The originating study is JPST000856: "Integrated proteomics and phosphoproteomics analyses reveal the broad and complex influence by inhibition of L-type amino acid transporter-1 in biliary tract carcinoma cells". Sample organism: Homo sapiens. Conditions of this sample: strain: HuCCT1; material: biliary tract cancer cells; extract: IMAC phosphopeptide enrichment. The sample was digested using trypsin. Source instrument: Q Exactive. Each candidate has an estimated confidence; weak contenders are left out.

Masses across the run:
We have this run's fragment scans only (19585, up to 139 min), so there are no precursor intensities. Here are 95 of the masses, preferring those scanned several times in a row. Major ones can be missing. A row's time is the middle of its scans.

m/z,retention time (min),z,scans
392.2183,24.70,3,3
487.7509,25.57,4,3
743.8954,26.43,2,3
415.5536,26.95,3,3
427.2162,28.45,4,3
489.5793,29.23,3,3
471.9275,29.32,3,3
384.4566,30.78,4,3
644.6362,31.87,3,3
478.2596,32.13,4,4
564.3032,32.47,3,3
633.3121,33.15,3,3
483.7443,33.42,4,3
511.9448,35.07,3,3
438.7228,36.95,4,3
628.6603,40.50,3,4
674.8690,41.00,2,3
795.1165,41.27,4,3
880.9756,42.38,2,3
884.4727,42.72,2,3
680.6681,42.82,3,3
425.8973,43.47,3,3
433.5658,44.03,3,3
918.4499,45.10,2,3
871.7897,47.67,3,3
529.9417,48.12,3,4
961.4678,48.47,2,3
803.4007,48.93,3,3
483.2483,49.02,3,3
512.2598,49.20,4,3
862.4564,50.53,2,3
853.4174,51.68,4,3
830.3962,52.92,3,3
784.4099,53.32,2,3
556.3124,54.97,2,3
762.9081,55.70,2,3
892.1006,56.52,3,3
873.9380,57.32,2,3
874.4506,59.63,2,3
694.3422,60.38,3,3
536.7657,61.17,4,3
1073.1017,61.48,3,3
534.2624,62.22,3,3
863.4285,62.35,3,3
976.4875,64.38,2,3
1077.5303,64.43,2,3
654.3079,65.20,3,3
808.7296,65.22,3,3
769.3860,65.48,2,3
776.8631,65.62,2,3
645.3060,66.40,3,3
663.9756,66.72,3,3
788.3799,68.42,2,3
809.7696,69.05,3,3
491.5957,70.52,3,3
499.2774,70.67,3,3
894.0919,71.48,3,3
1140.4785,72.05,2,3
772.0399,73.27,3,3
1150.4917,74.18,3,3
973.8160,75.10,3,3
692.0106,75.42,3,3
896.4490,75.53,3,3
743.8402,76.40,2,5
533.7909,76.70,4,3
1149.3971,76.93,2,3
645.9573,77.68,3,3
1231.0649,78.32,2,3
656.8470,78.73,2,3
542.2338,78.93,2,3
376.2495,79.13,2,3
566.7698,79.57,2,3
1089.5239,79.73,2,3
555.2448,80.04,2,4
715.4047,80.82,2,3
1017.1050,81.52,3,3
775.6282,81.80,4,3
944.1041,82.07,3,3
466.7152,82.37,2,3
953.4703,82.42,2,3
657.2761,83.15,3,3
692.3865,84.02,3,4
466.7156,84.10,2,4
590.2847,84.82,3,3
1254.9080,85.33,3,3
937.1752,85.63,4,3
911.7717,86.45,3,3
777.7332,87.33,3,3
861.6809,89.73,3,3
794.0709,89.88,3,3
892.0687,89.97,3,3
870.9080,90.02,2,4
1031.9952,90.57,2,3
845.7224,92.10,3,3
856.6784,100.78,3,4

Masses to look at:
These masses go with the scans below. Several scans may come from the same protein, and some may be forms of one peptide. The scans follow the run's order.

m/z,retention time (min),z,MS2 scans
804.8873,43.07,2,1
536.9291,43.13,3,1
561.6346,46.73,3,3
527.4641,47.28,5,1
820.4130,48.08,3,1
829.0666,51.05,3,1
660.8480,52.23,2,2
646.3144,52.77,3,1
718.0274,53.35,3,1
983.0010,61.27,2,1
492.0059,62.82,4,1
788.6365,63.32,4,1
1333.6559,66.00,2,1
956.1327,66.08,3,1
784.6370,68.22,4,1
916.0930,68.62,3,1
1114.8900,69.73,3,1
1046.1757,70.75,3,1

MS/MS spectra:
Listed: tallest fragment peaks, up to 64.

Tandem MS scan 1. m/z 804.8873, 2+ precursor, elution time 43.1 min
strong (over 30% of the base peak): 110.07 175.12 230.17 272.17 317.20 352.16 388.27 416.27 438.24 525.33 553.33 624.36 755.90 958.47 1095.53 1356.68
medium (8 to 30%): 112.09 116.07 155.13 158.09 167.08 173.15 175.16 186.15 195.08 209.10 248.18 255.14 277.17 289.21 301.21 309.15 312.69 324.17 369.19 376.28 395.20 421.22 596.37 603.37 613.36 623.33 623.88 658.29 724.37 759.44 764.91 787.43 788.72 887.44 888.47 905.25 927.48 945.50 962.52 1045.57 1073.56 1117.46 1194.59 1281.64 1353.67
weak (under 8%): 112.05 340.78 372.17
Annotated peaks: 110.07 -> imm(H) | 112.09 -> imm(R-NH3) | 158.09 -> y1-NH3 | 175.12 -> y1 | 209.10 -> HA internal | 230.17 -> tag ion | 255.14 -> y2-NH3 | 272.17 -> y2 | 289.21 -> a1 | 317.20 -> b1 | 372.17 -> HAY internal | 388.27 -> a2 | 416.27 -> b2 | 438.24 -> y4-H3PO4 | 525.33 -> a3 | 553.33 -> b3 | 596.37 -> a4 | 623.33 -> y6-H3PO4 | 624.36 -> b4 | 724.37 -> y7-H3PO4 | 755.90 -> p-H3PO4²⁺ | 759.44 -> a5 | 787.43 -> b5 | 887.44 -> y8-H3PO4 | 888.47 -> b6 | 927.48 -> b7-H2O | 945.50 -> b7 | 958.47 -> y9-H3PO4 | 1045.57 -> a8 | 1073.56 -> b8 | 1095.53 -> y10-H3PO4 | 1194.59 -> y11-H3PO4
Top candidate: [TMT6plex]-SVHAYTGQPS[Phospho]PR 0.99
Source protein: Mitotic interactor and substrate of PLK1 (MISP, Q8IVT2)

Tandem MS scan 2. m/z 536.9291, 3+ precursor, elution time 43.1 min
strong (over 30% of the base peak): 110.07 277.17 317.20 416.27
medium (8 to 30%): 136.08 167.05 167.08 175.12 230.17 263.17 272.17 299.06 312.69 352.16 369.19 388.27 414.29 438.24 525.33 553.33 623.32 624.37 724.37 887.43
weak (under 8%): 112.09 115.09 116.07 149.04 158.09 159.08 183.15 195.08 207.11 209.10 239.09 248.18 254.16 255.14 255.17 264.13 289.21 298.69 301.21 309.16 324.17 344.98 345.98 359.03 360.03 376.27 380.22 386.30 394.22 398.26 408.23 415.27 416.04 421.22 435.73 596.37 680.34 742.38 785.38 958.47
Same neutral mass as scan 1, in a different charge state and at about the same time. Shared peaks include scan 1's b1, b2, b3, b4, y1 and y2.
Annotated peaks: 110.07 -> imm(H) | 112.09 -> imm(R-NH3) | 136.08 -> imm(Y) | 158.09 -> y1-NH3 | 159.08 -> TG internal | 175.12 -> y1 | 209.10 -> HA internal | 230.17 -> tag ion | 254.16 -> y2-H2O | 255.14 -> y2-NH3 | 272.17 -> y2 | 277.17 -> b3²⁺ | 289.21 -> a1 | 312.69 -> b4²⁺ | 317.20 -> b1 | 388.27 -> a2 | 394.22 -> b5²⁺ | 398.26 -> b2-H2O | 416.27 -> b2 | 435.73 -> b6-H2O²⁺ | 438.24 -> y4-H3PO4 | 525.33 -> a3 | 553.33 -> b3 | 596.37 -> a4 | 623.32 -> y6-H3PO4 | 624.37 -> b4 | 724.37 -> y7-H3PO4 | 887.43 -> y8-H3PO4 | 958.47 -> y9-H3PO4
Top candidate: [TMT6plex]-SVHAYTGQPS[Phospho]PR 0.99
Source protein: Mitotic interactor and substrate of PLK1 (MISP, Q8IVT2)

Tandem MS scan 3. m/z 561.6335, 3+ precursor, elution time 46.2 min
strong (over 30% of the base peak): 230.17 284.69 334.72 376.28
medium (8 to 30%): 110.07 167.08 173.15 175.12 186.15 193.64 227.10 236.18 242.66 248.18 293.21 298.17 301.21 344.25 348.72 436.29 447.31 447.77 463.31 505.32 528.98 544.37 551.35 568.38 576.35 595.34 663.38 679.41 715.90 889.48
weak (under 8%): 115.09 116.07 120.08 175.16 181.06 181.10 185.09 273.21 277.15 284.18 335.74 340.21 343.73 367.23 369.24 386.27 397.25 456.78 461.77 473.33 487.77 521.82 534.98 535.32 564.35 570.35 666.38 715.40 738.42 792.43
Annotated peaks: 193.64 -> b1²⁺ | 230.17 -> tag ion | 284.69 -> b3-H3PO4²⁺ | 348.72 -> b4-H3PO4²⁺ | 376.28 -> y1 | 386.27 -> b1 | 397.25 -> b5-H3PO4²⁺ | 461.77 -> b6-H3PO4²⁺ | 505.32 -> y2 | 528.98 -> p-H3PO4³⁺ | 568.38 -> b3-H3PO4 | 576.35 -> y3 | 663.38 -> y4 | 792.43 -> y5 | 889.48 -> y6
Top candidate: [TMT6plex]-RLS[Phospho]QPESAEK[TMT6plex] 0.99
Source protein: Apoptotic chromatin condensation inducer in the nucleus (ACIN1, Q9UKV3)

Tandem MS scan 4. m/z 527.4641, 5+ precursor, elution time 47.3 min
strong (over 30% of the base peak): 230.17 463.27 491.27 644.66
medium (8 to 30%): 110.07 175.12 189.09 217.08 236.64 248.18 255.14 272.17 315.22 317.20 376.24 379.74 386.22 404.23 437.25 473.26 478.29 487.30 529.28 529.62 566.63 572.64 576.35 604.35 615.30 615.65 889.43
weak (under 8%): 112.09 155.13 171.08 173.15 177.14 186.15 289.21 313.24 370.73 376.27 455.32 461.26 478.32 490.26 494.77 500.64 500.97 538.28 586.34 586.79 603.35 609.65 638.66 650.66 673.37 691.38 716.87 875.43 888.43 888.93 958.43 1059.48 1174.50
Annotated peaks: 112.09 -> imm(R-NH3) | 175.12 -> y1 | 189.09 -> SE-CO internal | 217.08 -> SE internal | 230.17 -> tag ion | 255.14 -> y2-NH3 | 272.17 -> y2 | 289.21 -> a1 | 315.22 -> y3²⁺ | 317.20 -> b1 | 370.73 -> y4-H2O²⁺ | 376.24 -> a2 | 379.74 -> y4²⁺ | 386.22 -> b2-H2O | 404.23 -> b2 | 437.25 -> y5²⁺ | 455.32 -> K[TMT6plex]P internal | 463.27 -> a3 | 473.26 -> b3-H2O | 487.30 -> EK[TMT6plex] internal | 491.27 -> b3 | 494.77 -> y6²⁺ | 529.28 -> y7-H3PO4²⁺ | 576.35 -> a4 | 586.34 -> b4-H2O | 586.79 -> y8-H3PO4²⁺ | 604.35 -> b4 | 615.30 -> y9-H3PO4²⁺ | 673.37 -> b5-H2O | 691.38 -> b5 | 889.43 -> b13-H3PO4²⁺
Top candidate: [TMT6plex]-SSSISEEK[TMT6plex]GDS[Phospho]DDEK[TMT6plex]PR 0.99
Source protein: Apoptotic chromatin condensation inducer in the nucleus (ACIN1, Q9UKV3)

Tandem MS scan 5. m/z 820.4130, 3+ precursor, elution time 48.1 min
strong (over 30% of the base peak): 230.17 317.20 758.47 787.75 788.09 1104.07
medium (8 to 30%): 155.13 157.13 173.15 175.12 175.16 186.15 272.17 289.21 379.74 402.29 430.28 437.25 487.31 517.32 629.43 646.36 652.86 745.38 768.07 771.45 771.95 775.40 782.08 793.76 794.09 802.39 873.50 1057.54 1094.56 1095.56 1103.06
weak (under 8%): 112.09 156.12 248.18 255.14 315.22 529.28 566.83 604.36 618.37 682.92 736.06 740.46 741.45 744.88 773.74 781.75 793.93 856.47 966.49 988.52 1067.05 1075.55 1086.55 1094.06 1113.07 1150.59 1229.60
Against scan 4, this peptide measures about 174.07 Da lighter. The peaks in common include scan 4's b1, y1, y2, y3²⁺, y4²⁺ and y5²⁺. Shifted by that mass: scan 4's b4 to 430.28 (b2 here), b5 to 517.32 (b3 here).
Annotated peaks: 112.09 -> imm(R-NH3) | 175.12 -> y1 | 230.17 -> tag ion | 255.14 -> y2-NH3 | 272.17 -> y2 | 289.21 -> a1 | 315.22 -> y3²⁺ | 317.20 -> b1 | 379.74 -> y4²⁺ | 402.29 -> a2 | 430.28 -> b2 | 437.25 -> y5²⁺ | 487.31 -> EK[TMT6plex] internal | 517.32 -> b3 | 529.28 -> y7-H3PO4²⁺ | 566.83 -> b6²⁺ | 618.37 -> a4 | 629.43 -> y3 | 646.36 -> b4 | 652.86 -> b8²⁺ | 740.46 -> y4-H2O | 741.45 -> y4-NH3 | 744.88 -> b10-H3PO4²⁺ | 745.38 -> b10-H3PO4²⁺ M+1 | 758.47 -> y4 | 775.40 -> b5 | 787.75 -> p-H3PO4³⁺ | 788.09 -> p-H3PO4³⁺ M+1 | 793.93 -> y10-H3PO4²⁺ | 802.39 -> b11-H3PO4²⁺ | 856.47 -> y5-NH3 | 873.50 -> y5 | 966.49 -> y13-H3PO4²⁺ | 988.52 -> y6 | 1057.54 -> y7-H3PO4 | 1229.60 -> y9-H3PO4
Top candidate: [TMT6plex]-SISEEK[TMT6plex]GDS[Phospho]DDEK[TMT6plex]PR 0.99
Source protein: Apoptotic chromatin condensation inducer in the nucleus (ACIN1, Q9UKV3)

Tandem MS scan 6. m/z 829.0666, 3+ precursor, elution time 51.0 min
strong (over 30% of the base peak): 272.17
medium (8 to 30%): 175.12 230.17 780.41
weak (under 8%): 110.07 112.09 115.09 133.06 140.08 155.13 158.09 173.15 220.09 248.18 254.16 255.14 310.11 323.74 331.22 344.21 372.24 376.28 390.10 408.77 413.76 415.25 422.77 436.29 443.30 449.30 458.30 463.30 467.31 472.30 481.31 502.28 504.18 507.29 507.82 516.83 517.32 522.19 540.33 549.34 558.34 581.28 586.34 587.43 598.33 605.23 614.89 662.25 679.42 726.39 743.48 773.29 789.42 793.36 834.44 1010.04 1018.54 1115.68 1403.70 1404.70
Annotated peaks: 110.07 -> imm(H) | 112.09 -> imm(R-NH3) | 158.09 -> y1-NH3 | 175.12 -> y1 | 230.17 -> tag ion | 254.16 -> y2-H2O | 255.14 -> y2-NH3 | 272.17 -> y2 | 310.11 -> DHG internal | 372.24 -> b3-H3PO4²⁺ | 422.77 -> b4-H3PO4²⁺ | 472.30 -> b5-H3PO4²⁺ | 507.82 -> b6-H3PO4²⁺ | 522.19 -> PDHGD internal | 558.34 -> b7-H3PO4²⁺ | 581.28 -> y5 | 587.43 -> b1 | 598.33 -> b7-H2O²⁺ | 614.89 -> b8-H3PO4²⁺ | 743.48 -> b3-H3PO4 | 793.36 -> y7 | 1115.68 -> b7-H3PO4
Top candidate: [TMT6plex]-K[TMT6plex]SS[Phospho]TVATLQGT[Phospho]PDHGDPR 0.60; [TMT6plex]-K[TMT6plex]S[Phospho]STVATLQGT[Phospho]PDHGDPR 0.35
Positional isomers that this scan does not fully resolve.
Source protein: Mitotic interactor and substrate of PLK1 (MISP, Q8IVT2)

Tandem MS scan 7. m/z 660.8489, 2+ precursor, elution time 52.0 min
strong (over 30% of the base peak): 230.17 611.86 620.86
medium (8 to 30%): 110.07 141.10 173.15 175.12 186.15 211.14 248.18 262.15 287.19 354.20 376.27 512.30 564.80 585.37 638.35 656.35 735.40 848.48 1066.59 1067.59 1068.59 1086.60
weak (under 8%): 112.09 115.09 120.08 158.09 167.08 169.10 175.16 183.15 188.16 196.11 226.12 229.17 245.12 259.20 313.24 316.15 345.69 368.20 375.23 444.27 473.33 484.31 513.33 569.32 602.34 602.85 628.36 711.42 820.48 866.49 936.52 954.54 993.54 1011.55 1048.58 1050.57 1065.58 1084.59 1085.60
Annotated peaks: 112.09 -> imm(R-NH3) | 158.09 -> y1-NH3 | 175.12 -> y1 | 230.17 -> tag ion | 245.12 -> y2-NH3 | 259.20 -> a1 | 262.15 -> y2 | 287.19 -> b1 | 375.23 -> y3 | 484.31 -> a3 | 512.30 -> b3 | 569.32 -> b4 | 585.37 -> y5 | 611.86 -> p-H3PO4²⁺ | 638.35 -> b5-H3PO4 | 711.42 -> y7-H3PO4 | 735.40 -> b6-H3PO4 | 848.48 -> b7-H3PO4 | 936.52 -> y9-H3PO4
Top candidate: [TMT6plex]-GPQGS[Phospho]PLLSR 0.99
Source protein: Centrosomal protein of 192 kDa (CEP192, Q8TEP8)

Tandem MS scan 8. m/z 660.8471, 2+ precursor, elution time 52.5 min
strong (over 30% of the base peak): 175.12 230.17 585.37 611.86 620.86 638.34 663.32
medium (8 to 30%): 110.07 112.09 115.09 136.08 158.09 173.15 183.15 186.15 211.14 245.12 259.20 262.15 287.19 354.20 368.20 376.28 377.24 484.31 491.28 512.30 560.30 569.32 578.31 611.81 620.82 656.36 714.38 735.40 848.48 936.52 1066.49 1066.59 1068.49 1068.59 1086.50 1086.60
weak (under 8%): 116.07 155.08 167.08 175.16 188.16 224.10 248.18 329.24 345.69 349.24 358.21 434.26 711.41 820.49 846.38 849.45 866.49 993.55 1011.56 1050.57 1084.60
Same precursor as scan 7. Recurring here: scan 7's b1, b3, b4, y1, y2 and y5.
Annotated peaks: 112.09 -> imm(R-NH3) | 158.09 -> y1-NH3 | 175.12 -> y1 | 230.17 -> tag ion | 245.12 -> y2-NH3 | 259.20 -> a1 | 262.15 -> y2 | 287.19 -> b1 | 358.21 -> y3-NH3 | 484.31 -> a3 | 512.30 -> b3 | 569.32 -> b4 | 585.37 -> y5 | 611.86 -> p-H3PO4²⁺ | 638.34 -> b5-H3PO4 | 711.41 -> y7-H3PO4 | 735.40 -> b6-H3PO4 | 848.48 -> b7-H3PO4 | 936.52 -> y9-H3PO4
Top candidate: [TMT6plex]-GPQGS[Phospho]PLLSR 0.99
Source protein: Centrosomal protein of 192 kDa (CEP192, Q8TEP8)

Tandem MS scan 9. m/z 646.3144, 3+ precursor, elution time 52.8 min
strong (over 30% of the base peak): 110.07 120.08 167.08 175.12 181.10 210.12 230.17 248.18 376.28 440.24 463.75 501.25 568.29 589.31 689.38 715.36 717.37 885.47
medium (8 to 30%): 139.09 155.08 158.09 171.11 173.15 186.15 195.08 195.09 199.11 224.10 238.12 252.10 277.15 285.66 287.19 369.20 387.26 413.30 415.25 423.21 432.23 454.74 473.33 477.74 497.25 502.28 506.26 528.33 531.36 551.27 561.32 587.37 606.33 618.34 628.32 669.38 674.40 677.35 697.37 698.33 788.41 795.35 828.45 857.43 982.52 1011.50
Annotated peaks: 110.07 -> imm(H) | 120.08 -> imm(F) | 155.08 -> PG internal | 158.09 -> y1-NH3 | 171.11 -> GL internal | 175.12 -> y1 | 195.09 -> GH internal | 230.17 -> tag ion | 287.19 -> b1 | 369.20 -> y3 | 387.26 -> a2 | 415.25 -> b2 | 423.21 -> y4-NH3 | 440.24 -> y4 | 502.28 -> b3 | 551.27 -> y5-NH3 | 561.32 -> a4 | 568.29 -> y5 | 589.31 -> b4 | 628.32 -> b5-H2O | 689.38 -> a6 | 698.33 -> y6-NH3 | 715.36 -> y6 | 717.37 -> b6 | 788.41 -> b7 | 828.45 -> y7 | 857.43 -> b8-H3PO4 | 885.47 -> y8 | 982.52 -> y9 | 1011.50 -> b10-H3PO4
Top candidate: [TMT6plex]-GQSSGAAS[Phospho]PGLFQAGHR 0.99
Source protein: Protein numb homolog (NUMB, P49757)

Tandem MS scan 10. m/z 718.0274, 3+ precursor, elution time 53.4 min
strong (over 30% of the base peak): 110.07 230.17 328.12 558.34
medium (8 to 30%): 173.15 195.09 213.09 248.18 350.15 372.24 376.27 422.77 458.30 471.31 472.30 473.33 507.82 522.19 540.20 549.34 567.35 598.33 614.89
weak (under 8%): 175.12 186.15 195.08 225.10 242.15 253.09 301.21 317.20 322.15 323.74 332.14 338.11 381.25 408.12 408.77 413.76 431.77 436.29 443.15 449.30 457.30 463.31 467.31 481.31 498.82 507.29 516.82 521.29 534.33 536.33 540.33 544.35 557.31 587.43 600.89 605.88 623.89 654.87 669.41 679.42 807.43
Annotated peaks: 110.07 -> imm(H) | 195.09 -> HG internal | 213.09 -> PD internal | 225.10 -> DH-CO internal | 230.17 -> tag ion | 242.15 -> LQ internal | 253.09 -> DH internal | 328.12 -> y3 | 350.15 -> PDH internal | 372.24 -> b3-H3PO4²⁺ | 422.77 -> b4-H3PO4²⁺ | 443.15 -> y4 | 472.30 -> b5-H3PO4²⁺ | 507.82 -> b6-H3PO4²⁺ | 521.29 -> b5²⁺ | 522.19 -> y5-H2O | 540.20 -> y5 | 558.34 -> b7-H3PO4²⁺ | 587.43 -> b1 | 598.33 -> b7-H2O²⁺ | 614.89 -> b8-H3PO4²⁺ | 654.87 -> b8-H2O²⁺
Top candidate: [TMT6plex]-K[TMT6plex]SS[Phospho]TVATLQGTPDHGD 0.65; [TMT6plex]-K[TMT6plex]S[Phospho]STVATLQGTPDHGD 0.15; [TMT6plex]-K[TMT6plex]SST[Phospho]VATLQGTPDHGD 0.15
Positional isomers that this scan does not fully resolve.
Source protein: Mitotic interactor and substrate of PLK1 (MISP, Q8IVT2)

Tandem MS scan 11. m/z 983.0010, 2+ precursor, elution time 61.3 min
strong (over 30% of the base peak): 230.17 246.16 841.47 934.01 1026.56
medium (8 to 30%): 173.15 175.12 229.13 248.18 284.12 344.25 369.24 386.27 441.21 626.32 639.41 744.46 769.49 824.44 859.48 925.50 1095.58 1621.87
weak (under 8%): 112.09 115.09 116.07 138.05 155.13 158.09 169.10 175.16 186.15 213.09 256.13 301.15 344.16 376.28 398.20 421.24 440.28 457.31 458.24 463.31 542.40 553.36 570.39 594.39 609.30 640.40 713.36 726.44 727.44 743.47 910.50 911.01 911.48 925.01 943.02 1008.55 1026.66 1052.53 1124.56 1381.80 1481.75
Annotated peaks: 112.09 -> imm(R-NH3) | 158.09 -> y1-NH3 | 169.10 -> PA internal | 175.12 -> y1 | 213.09 -> PD internal | 229.13 -> y2-NH3 | 230.17 -> tag ion | 246.16 -> y2 | 256.13 -> SPA internal | 284.12 -> APD internal | 344.16 -> y3-NH3 | 386.27 -> b1 | 440.28 -> b2-NH3 | 441.21 -> y4-NH3 | 457.31 -> b2 | 458.24 -> y4 | 542.40 -> a3 | 553.36 -> b3-NH3 | 570.39 -> b3 | 609.30 -> y6-NH3 | 626.32 -> y6 | 639.41 -> b4-H2O | 640.40 -> b4-NH3 | 713.36 -> y7 | 726.44 -> b5-H3PO4 | 841.47 -> b6-H3PO4 | 934.01 -> p-H3PO4²⁺ | 1008.55 -> y10-H2O | 1026.56 -> y10 | 1124.56 -> y11-NH3 | 1481.75 -> y15-H3PO4 | 1621.87 -> b14-H3PO4
Top candidate: [TMT6plex]-RALSS[Phospho]DSILSPAPDAR 0.75; [TMT6plex]-RALS[Phospho]SDSILSPAPDAR 0.20
Positional isomers that this scan does not fully resolve.
Source protein: Mitotic interactor and substrate of PLK1 (MISP, Q8IVT2)

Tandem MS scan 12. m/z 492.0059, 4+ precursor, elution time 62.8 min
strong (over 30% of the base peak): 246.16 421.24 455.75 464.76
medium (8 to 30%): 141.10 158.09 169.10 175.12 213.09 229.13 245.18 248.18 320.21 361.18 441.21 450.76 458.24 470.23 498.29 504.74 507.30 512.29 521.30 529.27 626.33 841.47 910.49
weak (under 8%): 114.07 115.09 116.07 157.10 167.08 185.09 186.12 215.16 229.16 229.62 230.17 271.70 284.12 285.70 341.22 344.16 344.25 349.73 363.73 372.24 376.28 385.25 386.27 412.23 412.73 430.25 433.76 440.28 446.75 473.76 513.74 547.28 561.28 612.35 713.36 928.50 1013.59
Annotated peaks: 141.10 -> PA-CO internal | 157.10 -> SP-CO internal | 158.09 -> y1-NH3 | 167.08 -> SP-H2O internal | 169.10 -> PA internal | 175.12 -> y1 | 185.09 -> SP internal | 213.09 -> PD internal | 229.13 -> y2-NH3 | 229.16 -> b2²⁺ | 229.62 -> y4²⁺ | 230.17 -> tag ion | 246.16 -> y2 | 284.12 -> APD internal | 285.70 -> b3²⁺ | 320.21 -> b4-H3PO4²⁺ | 344.16 -> y3-NH3 | 361.18 -> y3 | 363.73 -> b5-H3PO4²⁺ | 386.27 -> b1 | 421.24 -> b6-H3PO4²⁺ | 440.28 -> b2-NH3 | 441.21 -> y4-NH3 | 458.24 -> y4 | 464.76 -> b7-H3PO4²⁺ | 470.23 -> b6²⁺ | 504.74 -> b7-H2O²⁺ | 513.74 -> b7²⁺ | 521.30 -> b8-H3PO4²⁺ | 529.27 -> y5 | 561.28 -> b8-H2O²⁺ | 626.33 -> y6 | 713.36 -> y7 | 841.47 -> b6-H3PO4 | 928.50 -> b7-H3PO4
Top candidate: [TMT6plex]-RALS[Phospho]SDSILSPAPDAR 0.90; [TMT6plex]-RALSS[Phospho]DSILSPAPDAR 0.05
Positional isomers that this scan does not fully resolve.
Source protein: Mitotic interactor and substrate of PLK1 (MISP, Q8IVT2)

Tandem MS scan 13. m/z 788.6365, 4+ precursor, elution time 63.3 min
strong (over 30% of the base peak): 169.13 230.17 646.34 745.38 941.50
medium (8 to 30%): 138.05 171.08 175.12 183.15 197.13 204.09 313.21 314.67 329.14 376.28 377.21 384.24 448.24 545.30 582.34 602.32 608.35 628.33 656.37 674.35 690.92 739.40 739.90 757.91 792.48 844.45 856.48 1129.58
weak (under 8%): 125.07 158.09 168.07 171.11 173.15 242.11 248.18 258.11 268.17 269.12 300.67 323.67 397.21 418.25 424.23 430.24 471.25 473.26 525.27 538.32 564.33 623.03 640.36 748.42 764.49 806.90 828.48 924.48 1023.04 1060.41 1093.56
Annotated peaks: 158.09 -> y1-NH3 | 169.13 -> PV-CO internal | 171.11 -> VA internal | 175.12 -> y1 | 197.13 -> PV internal | 230.17 -> tag ion | 258.11 -> EQ internal | 268.17 -> PVA internal | 329.14 -> AEQ internal | 377.21 -> b1 | 384.24 -> b2-CH4SO | 397.21 -> PVAE internal | 448.24 -> b2 | 471.25 -> y8²⁺ | 525.27 -> PVAEQ internal | 582.34 -> b4-CH4SO | 628.33 -> b4-H2O | 640.36 -> b10-H3PO4²⁺ | 646.34 -> b4 | 674.35 -> y5 | 745.38 -> y6 | 792.48 -> b6-CH4SO | 828.48 -> a6 | 844.45 -> y7 | 856.48 -> b6 | 924.48 -> y8-NH3 | 941.50 -> y8 | 1129.58 -> y10
Top candidate: [TMT6plex]-M[Oxidation]APTPIPTRS[Phospho]PSDSSTASTPVAEQIER 0.65; [TMT6plex]-M[Oxidation]APTPIPT[Phospho]RSPSDSSTASTPVAEQIER 0.10; something unlisted 0.25
Positional isomers that this scan does not fully resolve.
Source protein: Drebrin (DBN1, Q16643), if the peptide is right

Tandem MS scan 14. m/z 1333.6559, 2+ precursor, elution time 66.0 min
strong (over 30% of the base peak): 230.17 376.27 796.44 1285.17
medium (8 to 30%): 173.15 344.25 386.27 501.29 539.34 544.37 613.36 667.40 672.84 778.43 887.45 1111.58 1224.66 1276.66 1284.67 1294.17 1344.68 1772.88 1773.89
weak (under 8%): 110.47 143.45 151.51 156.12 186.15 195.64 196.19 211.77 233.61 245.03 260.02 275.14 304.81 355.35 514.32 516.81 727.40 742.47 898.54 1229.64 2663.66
Annotated peaks: 230.17 -> tag ion | 376.27 -> y1 | 386.27 -> b1 | 539.34 -> y2 | 613.36 -> b4-H3PO4 | 667.40 -> y3 | 672.84 -> b12-H3PO4²⁺ | 727.40 -> b5-H3PO4 | 778.43 -> y4-H2O | 796.44 -> y4 | 1111.58 -> y7 | 1224.66 -> y8 | 1229.64 -> b11-H3PO4 | 1284.67 -> p-H3PO4²⁺ | 1344.68 -> b12-H3PO4 | 1772.88 -> b16-H3PO4 | 1773.89 -> b16-H3PO4 M+1
Top candidate: [TMT6plex]-RTGS[Phospho]NISGASSDISLDEQYK[TMT6plex] 0.45; [TMT6plex]-RT[Phospho]GSNISGASSDISLDEQYK[TMT6plex] 0.20; [TMT6plex]-RTGSNISGASS[Phospho]DISLDEQYK[TMT6plex] 0.15; [TMT6plex]-RTGSNIS[Phospho]GASSDISLDEQYK[TMT6plex] 0.10
Positional isomers that this scan does not fully resolve.
Source protein: Oxysterol-binding protein 1 (OSBP, P22059)

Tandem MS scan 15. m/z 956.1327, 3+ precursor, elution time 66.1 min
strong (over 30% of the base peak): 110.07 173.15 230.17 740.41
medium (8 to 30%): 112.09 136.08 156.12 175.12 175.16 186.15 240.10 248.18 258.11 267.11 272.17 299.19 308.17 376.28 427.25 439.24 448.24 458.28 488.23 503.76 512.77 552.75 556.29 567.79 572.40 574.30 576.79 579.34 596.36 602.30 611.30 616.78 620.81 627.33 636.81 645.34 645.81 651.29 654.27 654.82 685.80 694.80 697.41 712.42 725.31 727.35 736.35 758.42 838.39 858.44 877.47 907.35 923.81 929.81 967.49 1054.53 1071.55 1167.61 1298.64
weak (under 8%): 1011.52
Annotated peaks: 110.07 -> imm(H) | 112.09 -> imm(R-NH3) | 136.08 -> imm(Y) | 175.12 -> y1 | 230.17 -> tag ion | 240.10 -> QE-H2O internal | 258.11 -> QE internal | 267.11 -> HE internal | 272.17 -> y2 | 427.25 -> b2-H3PO4 | 439.24 -> b6-H3PO4²⁺ | 488.23 -> b6²⁺ | 503.76 -> b7-H3PO4²⁺ | 552.75 -> b7²⁺ | 556.29 -> b3-H3PO4 | 567.79 -> b8-H3PO4²⁺ | 579.34 -> y5-NH3 | 596.36 -> y5 | 611.30 -> b9-H3PO4²⁺ | 616.78 -> b8²⁺ | 627.33 -> b4-H3PO4 | 651.29 -> b9-H2O²⁺ | 654.27 -> b3 | 654.82 -> b10-H3PO4²⁺ | 694.80 -> b10-H2O²⁺ | 697.41 -> y6 | 725.31 -> b4 | 736.35 -> b11-H3PO4²⁺ | 740.41 -> b5-H3PO4 | 838.39 -> b5 | 877.47 -> b6-H3PO4 | 967.49 -> y9-NH3 | 1054.53 -> y10-NH3 | 1071.55 -> y10 | 1167.61 -> y11-NH3
Top candidate: [TMT6plex]-S[Phospho]QEALHEQSSYILSSAETPARPR 0.99
Source protein: Ubiquitin carboxyl-terminal hydrolase 40 (USP40, Q9NVE5)

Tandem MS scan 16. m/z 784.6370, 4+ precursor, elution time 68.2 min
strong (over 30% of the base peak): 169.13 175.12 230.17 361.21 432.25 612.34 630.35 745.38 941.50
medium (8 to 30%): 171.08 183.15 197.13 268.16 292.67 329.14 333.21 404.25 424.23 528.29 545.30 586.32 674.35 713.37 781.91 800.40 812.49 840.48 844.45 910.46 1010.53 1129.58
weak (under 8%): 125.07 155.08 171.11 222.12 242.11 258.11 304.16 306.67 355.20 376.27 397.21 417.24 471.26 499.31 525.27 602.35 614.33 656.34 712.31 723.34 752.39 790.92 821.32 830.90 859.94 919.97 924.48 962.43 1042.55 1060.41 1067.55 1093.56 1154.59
Annotated peaks: 169.13 -> PV-CO internal | 171.11 -> VA internal | 175.12 -> y1 | 197.13 -> PV internal | 230.17 -> tag ion | 258.11 -> EQ internal | 268.16 -> PVA internal | 304.16 -> y2 | 329.14 -> AEQ internal | 333.21 -> a1 | 361.21 -> b1 | 397.21 -> PVAE internal | 404.25 -> a2 | 417.24 -> y3 | 432.25 -> b2 | 471.26 -> y8²⁺ | 525.27 -> PVAEQ internal | 545.30 -> y4 | 602.35 -> a4 | 612.34 -> b4-H2O | 630.35 -> b4 | 674.35 -> y5 | 745.38 -> y6 | 781.91 -> b13-H3PO4²⁺ | 812.49 -> a6 | 830.90 -> b13²⁺ | 840.48 -> b6 | 844.45 -> y7 | 924.48 -> y8-NH3 | 941.50 -> y8 | 1042.55 -> y9 | 1129.58 -> y10
Top candidate: [TMT6plex]-MAPTPIPTRS[Phospho]PSDSSTASTPVAEQIER 0.65; [TMT6plex]-MAPTPIPT[Phospho]RSPSDSSTASTPVAEQIER 0.15; [TMT6plex]-MAPTPIPTRSPS[Phospho]DSSTASTPVAEQIER 0.10
Positional isomers that this scan does not fully resolve.
Source protein: Drebrin (DBN1, Q16643)

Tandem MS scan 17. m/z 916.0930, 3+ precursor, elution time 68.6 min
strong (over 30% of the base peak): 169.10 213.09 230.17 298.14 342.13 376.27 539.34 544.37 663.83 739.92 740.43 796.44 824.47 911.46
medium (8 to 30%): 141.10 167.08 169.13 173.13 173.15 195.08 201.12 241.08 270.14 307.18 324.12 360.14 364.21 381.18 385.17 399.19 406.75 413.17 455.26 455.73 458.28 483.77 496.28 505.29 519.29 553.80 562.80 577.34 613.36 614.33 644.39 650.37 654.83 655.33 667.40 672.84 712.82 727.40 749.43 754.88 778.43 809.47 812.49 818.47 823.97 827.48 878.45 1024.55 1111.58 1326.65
Annotated peaks: 230.17 -> tag ion | 307.18 -> b4-H3PO4²⁺ | 364.21 -> b5-H3PO4²⁺ | 376.27 -> y1 | 539.34 -> y2 | 613.36 -> b4-H3PO4 | 650.37 -> y3-NH3 | 667.40 -> y3 | 712.82 -> b12-H3PO4²⁺ | 727.40 -> b5-H3PO4 | 778.43 -> y4-H2O | 796.44 -> y4 | 911.46 -> y5 | 1024.55 -> y6 | 1111.58 -> y7
Top candidate: [TMT6plex]-RTGS[Phospho]NIS[Phospho]GASSDISLDEQYK[TMT6plex] 0.30; [TMT6plex]-RTGS[Phospho]NISGASS[Phospho]DISLDEQYK[TMT6plex] 0.20; [TMT6plex]-RTGS[Phospho]NISGAS[Phospho]SDISLDEQYK[TMT6plex] 0.15; [TMT6plex]-RT[Phospho]GSNIS[Phospho]GASSDISLDEQYK[TMT6plex] 0.15; something unlisted 0.20
Positional isomers that this scan does not fully resolve.
Source protein: Oxysterol-binding protein 1 (OSBP, P22059), if the peptide is right

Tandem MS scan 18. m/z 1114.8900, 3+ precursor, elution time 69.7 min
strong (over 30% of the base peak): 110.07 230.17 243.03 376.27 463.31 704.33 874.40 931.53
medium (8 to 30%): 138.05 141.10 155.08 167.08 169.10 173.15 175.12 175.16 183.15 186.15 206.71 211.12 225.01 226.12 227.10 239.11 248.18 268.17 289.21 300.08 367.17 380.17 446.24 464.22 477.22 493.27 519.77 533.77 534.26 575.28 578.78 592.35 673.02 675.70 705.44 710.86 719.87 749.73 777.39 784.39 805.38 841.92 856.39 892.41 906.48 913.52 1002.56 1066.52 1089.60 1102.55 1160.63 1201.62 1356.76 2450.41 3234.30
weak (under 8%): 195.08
Annotated peaks: 110.07 -> imm(H) | 141.10 -> PA-CO internal | 155.08 -> GP internal | 169.10 -> PA internal | 226.12 -> PAG internal | 227.10 -> PE internal | 230.17 -> tag ion | 268.17 -> PVA internal | 289.21 -> a1 | 376.27 -> y1 | 380.17 -> HQN internal | 446.24 -> b2 | 463.31 -> y2 | 477.22 -> HQNP internal | 493.27 -> y7-NH3²⁺ | 575.28 -> b3 | 592.35 -> y3 | 704.33 -> b4 | 705.44 -> y4 | 805.38 -> b5 | 874.40 -> b6-H2O | 892.41 -> b6 | 913.52 -> y6-H2O | 931.53 -> y6 | 1002.56 -> y7 | 1089.60 -> y8 | 1102.55 -> b8 | 1160.63 -> y9 | 1201.62 -> b9 | 1356.76 -> y11
Top candidate: [TMT6plex]-SEEETSPLVT[Phospho]HQNPAGPVASAPELESK[TMT6plex] 0.99
Source protein: Neutral amino acid transporter A (SLC1A4, P43007)

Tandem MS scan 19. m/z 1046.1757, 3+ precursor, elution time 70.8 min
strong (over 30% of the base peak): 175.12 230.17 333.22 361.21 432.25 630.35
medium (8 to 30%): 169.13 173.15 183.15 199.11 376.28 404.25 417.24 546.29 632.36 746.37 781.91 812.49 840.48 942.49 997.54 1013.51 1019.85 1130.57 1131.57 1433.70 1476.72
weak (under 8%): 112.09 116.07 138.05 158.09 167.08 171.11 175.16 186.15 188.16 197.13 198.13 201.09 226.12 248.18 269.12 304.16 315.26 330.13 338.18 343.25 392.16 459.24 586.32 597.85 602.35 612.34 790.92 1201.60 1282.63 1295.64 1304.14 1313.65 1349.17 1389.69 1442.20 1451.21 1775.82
Annotated peaks: 112.09 -> imm(R-NH3) | 158.09 -> y1-NH3 | 169.13 -> PV-CO internal | 171.11 -> VA internal | 175.12 -> y1 | 197.13 -> PV internal | 199.11 -> PT internal | 201.09 -> AE internal | 230.17 -> tag ion | 304.16 -> y2 | 330.13 -> AEQ[Deamidated] internal | 333.22 -> a1 | 361.21 -> b1 | 404.25 -> a2 | 417.24 -> y3 | 432.25 -> b2 | 546.29 -> y4 | 597.85 -> b9²⁺ | 602.35 -> a4 | 612.34 -> b4-H2O | 630.35 -> b4 | 632.36 -> b10-H2O²⁺ | 746.37 -> y6 | 781.91 -> b13-H2O²⁺ | 790.92 -> b13²⁺ | 812.49 -> a6 | 840.48 -> b6 | 942.49 -> y8 | 1013.51 -> p-H3PO4³⁺ | 1304.14 -> y25-H3PO4²⁺
Top candidate: [TMT6plex]-MAPTPIPTRSPSDSSTAST[Phospho]PVAEQ[Deamidated]IER 0.90
Source protein: Drebrin (DBN1, Q16643)

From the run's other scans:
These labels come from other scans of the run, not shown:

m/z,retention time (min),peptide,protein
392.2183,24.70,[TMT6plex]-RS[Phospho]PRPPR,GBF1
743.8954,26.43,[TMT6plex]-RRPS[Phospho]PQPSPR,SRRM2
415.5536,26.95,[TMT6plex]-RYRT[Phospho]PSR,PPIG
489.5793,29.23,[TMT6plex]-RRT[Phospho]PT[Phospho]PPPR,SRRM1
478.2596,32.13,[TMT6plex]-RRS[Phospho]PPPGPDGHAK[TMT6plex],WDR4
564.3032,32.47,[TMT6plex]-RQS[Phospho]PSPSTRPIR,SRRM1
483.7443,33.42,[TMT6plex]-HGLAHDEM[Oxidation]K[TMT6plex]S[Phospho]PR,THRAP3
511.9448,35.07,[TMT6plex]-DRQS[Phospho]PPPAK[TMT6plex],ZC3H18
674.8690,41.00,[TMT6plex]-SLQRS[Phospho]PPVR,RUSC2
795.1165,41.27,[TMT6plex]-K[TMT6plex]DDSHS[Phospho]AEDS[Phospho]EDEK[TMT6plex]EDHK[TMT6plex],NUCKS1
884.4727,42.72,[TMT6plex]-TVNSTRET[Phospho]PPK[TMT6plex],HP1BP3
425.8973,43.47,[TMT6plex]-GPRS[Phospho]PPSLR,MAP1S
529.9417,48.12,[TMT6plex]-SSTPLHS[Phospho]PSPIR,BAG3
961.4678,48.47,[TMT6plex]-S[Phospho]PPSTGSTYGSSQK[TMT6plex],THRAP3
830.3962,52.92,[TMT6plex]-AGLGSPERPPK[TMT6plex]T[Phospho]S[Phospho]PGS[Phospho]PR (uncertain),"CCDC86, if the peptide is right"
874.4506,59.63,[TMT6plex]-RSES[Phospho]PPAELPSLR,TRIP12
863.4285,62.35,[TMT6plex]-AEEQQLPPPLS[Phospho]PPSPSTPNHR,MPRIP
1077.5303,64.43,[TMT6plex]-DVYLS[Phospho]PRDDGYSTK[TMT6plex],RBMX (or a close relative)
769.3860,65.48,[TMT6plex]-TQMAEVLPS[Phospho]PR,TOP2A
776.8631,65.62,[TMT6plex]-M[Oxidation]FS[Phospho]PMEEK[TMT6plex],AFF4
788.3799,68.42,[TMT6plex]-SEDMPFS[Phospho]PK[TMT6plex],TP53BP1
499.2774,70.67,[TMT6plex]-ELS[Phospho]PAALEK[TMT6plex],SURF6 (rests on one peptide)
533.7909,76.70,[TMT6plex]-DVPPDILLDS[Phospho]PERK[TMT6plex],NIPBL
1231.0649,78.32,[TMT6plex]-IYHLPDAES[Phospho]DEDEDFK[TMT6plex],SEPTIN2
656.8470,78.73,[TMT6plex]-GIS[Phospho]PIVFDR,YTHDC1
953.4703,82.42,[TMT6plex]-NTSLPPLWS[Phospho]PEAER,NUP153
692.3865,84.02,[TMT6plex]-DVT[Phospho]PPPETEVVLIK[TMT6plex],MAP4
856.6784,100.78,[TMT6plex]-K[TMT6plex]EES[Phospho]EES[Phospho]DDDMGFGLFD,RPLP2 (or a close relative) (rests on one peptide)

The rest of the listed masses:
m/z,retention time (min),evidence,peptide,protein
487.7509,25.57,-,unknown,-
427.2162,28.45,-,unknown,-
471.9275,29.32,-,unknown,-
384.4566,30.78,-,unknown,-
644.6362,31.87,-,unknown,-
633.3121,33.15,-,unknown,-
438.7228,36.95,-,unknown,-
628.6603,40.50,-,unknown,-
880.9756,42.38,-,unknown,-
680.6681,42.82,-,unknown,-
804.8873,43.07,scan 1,[TMT6plex]-SVHAYTGQPS[Phospho]PR,MISP
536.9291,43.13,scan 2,[TMT6plex]-SVHAYTGQPS[Phospho]PR,MISP
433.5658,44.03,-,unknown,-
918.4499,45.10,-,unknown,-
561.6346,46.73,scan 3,[TMT6plex]-RLS[Phospho]QPESAEK[TMT6plex],ACIN1
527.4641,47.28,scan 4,[TMT6plex]-SSSISEEK[TMT6plex]GDS[Phospho]DDEK[TMT6plex]PR,ACIN1
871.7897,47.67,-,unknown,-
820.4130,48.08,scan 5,[TMT6plex]-SISEEK[TMT6plex]GDS[Phospho]DDEK[TMT6plex]PR,ACIN1
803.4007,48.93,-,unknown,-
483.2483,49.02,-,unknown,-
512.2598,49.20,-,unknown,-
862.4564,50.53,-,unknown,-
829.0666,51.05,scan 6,[TMT6plex]-K[TMT6plex]SS[Phospho]TVATLQGT[Phospho]PDHGDPR (site uncertain),MISP
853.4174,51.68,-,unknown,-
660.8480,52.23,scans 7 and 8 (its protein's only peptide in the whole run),[TMT6plex]-GPQGS[Phospho]PLLSR,CEP192 (rests on one peptide)
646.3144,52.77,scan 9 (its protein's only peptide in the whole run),[TMT6plex]-GQSSGAAS[Phospho]PGLFQAGHR,NUMB (rests on one peptide)
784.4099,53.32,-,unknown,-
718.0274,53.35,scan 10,[TMT6plex]-K[TMT6plex]SS[Phospho]TVATLQGTPDHGD (site uncertain),MISP
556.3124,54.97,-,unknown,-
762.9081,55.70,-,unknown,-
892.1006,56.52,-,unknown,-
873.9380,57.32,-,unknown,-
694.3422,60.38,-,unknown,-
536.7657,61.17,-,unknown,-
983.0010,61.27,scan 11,[TMT6plex]-RALSS[Phospho]DSILSPAPDAR (site uncertain),MISP
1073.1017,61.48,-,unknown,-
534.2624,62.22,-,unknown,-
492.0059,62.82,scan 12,[TMT6plex]-RALS[Phospho]SDSILSPAPDAR (site uncertain),MISP
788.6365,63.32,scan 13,[TMT6plex]-M[Oxidation]APTPIPTRS[Phospho]PSDSSTASTPVAEQIER (uncertain),"DBN1, if the peptide is right"
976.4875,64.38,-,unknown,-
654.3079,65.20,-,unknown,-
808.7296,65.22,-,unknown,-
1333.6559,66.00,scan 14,[TMT6plex]-RTGS[Phospho]NISGASSDISLDEQYK[TMT6plex] (site uncertain),OSBP
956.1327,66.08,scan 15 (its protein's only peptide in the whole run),[TMT6plex]-S[Phospho]QEALHEQSSYILSSAETPARPR,USP40 (rests on one peptide)
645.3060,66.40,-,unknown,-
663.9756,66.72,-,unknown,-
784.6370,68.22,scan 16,[TMT6plex]-MAPTPIPTRS[Phospho]PSDSSTASTPVAEQIER (site uncertain),DBN1
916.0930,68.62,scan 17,[TMT6plex]-RTGS[Phospho]NIS[Phospho]GASSDISLDEQYK[TMT6plex] (only a guess),"OSBP, if the peptide is right"
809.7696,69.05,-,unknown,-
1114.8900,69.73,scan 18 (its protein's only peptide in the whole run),[TMT6plex]-SEEETSPLVT[Phospho]HQNPAGPVASAPELESK[TMT6plex],SLC1A4 (rests on one peptide)
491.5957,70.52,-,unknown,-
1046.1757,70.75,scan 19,[TMT6plex]-MAPTPIPTRSPSDSSTAST[Phospho]PVAEQ[Deamidated]IER,DBN1
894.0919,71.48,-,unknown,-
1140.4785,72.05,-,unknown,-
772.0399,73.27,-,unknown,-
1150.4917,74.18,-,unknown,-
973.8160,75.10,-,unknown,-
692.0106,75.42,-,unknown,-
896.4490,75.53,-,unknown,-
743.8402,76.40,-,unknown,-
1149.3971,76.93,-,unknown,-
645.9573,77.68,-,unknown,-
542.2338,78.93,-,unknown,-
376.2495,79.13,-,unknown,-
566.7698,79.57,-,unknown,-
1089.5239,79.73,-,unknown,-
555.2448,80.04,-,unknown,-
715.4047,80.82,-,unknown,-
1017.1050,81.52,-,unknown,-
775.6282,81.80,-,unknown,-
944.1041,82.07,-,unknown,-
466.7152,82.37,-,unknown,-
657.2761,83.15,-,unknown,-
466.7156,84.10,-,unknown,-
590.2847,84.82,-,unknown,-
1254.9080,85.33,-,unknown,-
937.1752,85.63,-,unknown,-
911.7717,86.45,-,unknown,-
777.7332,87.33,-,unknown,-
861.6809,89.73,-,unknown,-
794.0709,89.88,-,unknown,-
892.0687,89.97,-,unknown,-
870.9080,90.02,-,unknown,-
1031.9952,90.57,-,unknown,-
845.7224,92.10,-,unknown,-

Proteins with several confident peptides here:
- Scans 1, 2, 6, 10, 11 and 12: 4 peptides of Mitotic interactor and substrate of PLK1 (MISP, Q8IVT2). These scans cover residues 69-80, 154-171 and 391-406 of its 679 residues.
- Scans 3, 4 and 5: 3 peptides of Apoptotic chromatin condensation inducer in the nucleus (ACIN1, Q9UKV3). These scans cover residues 206-222 and 708-717 of its 1341 residues.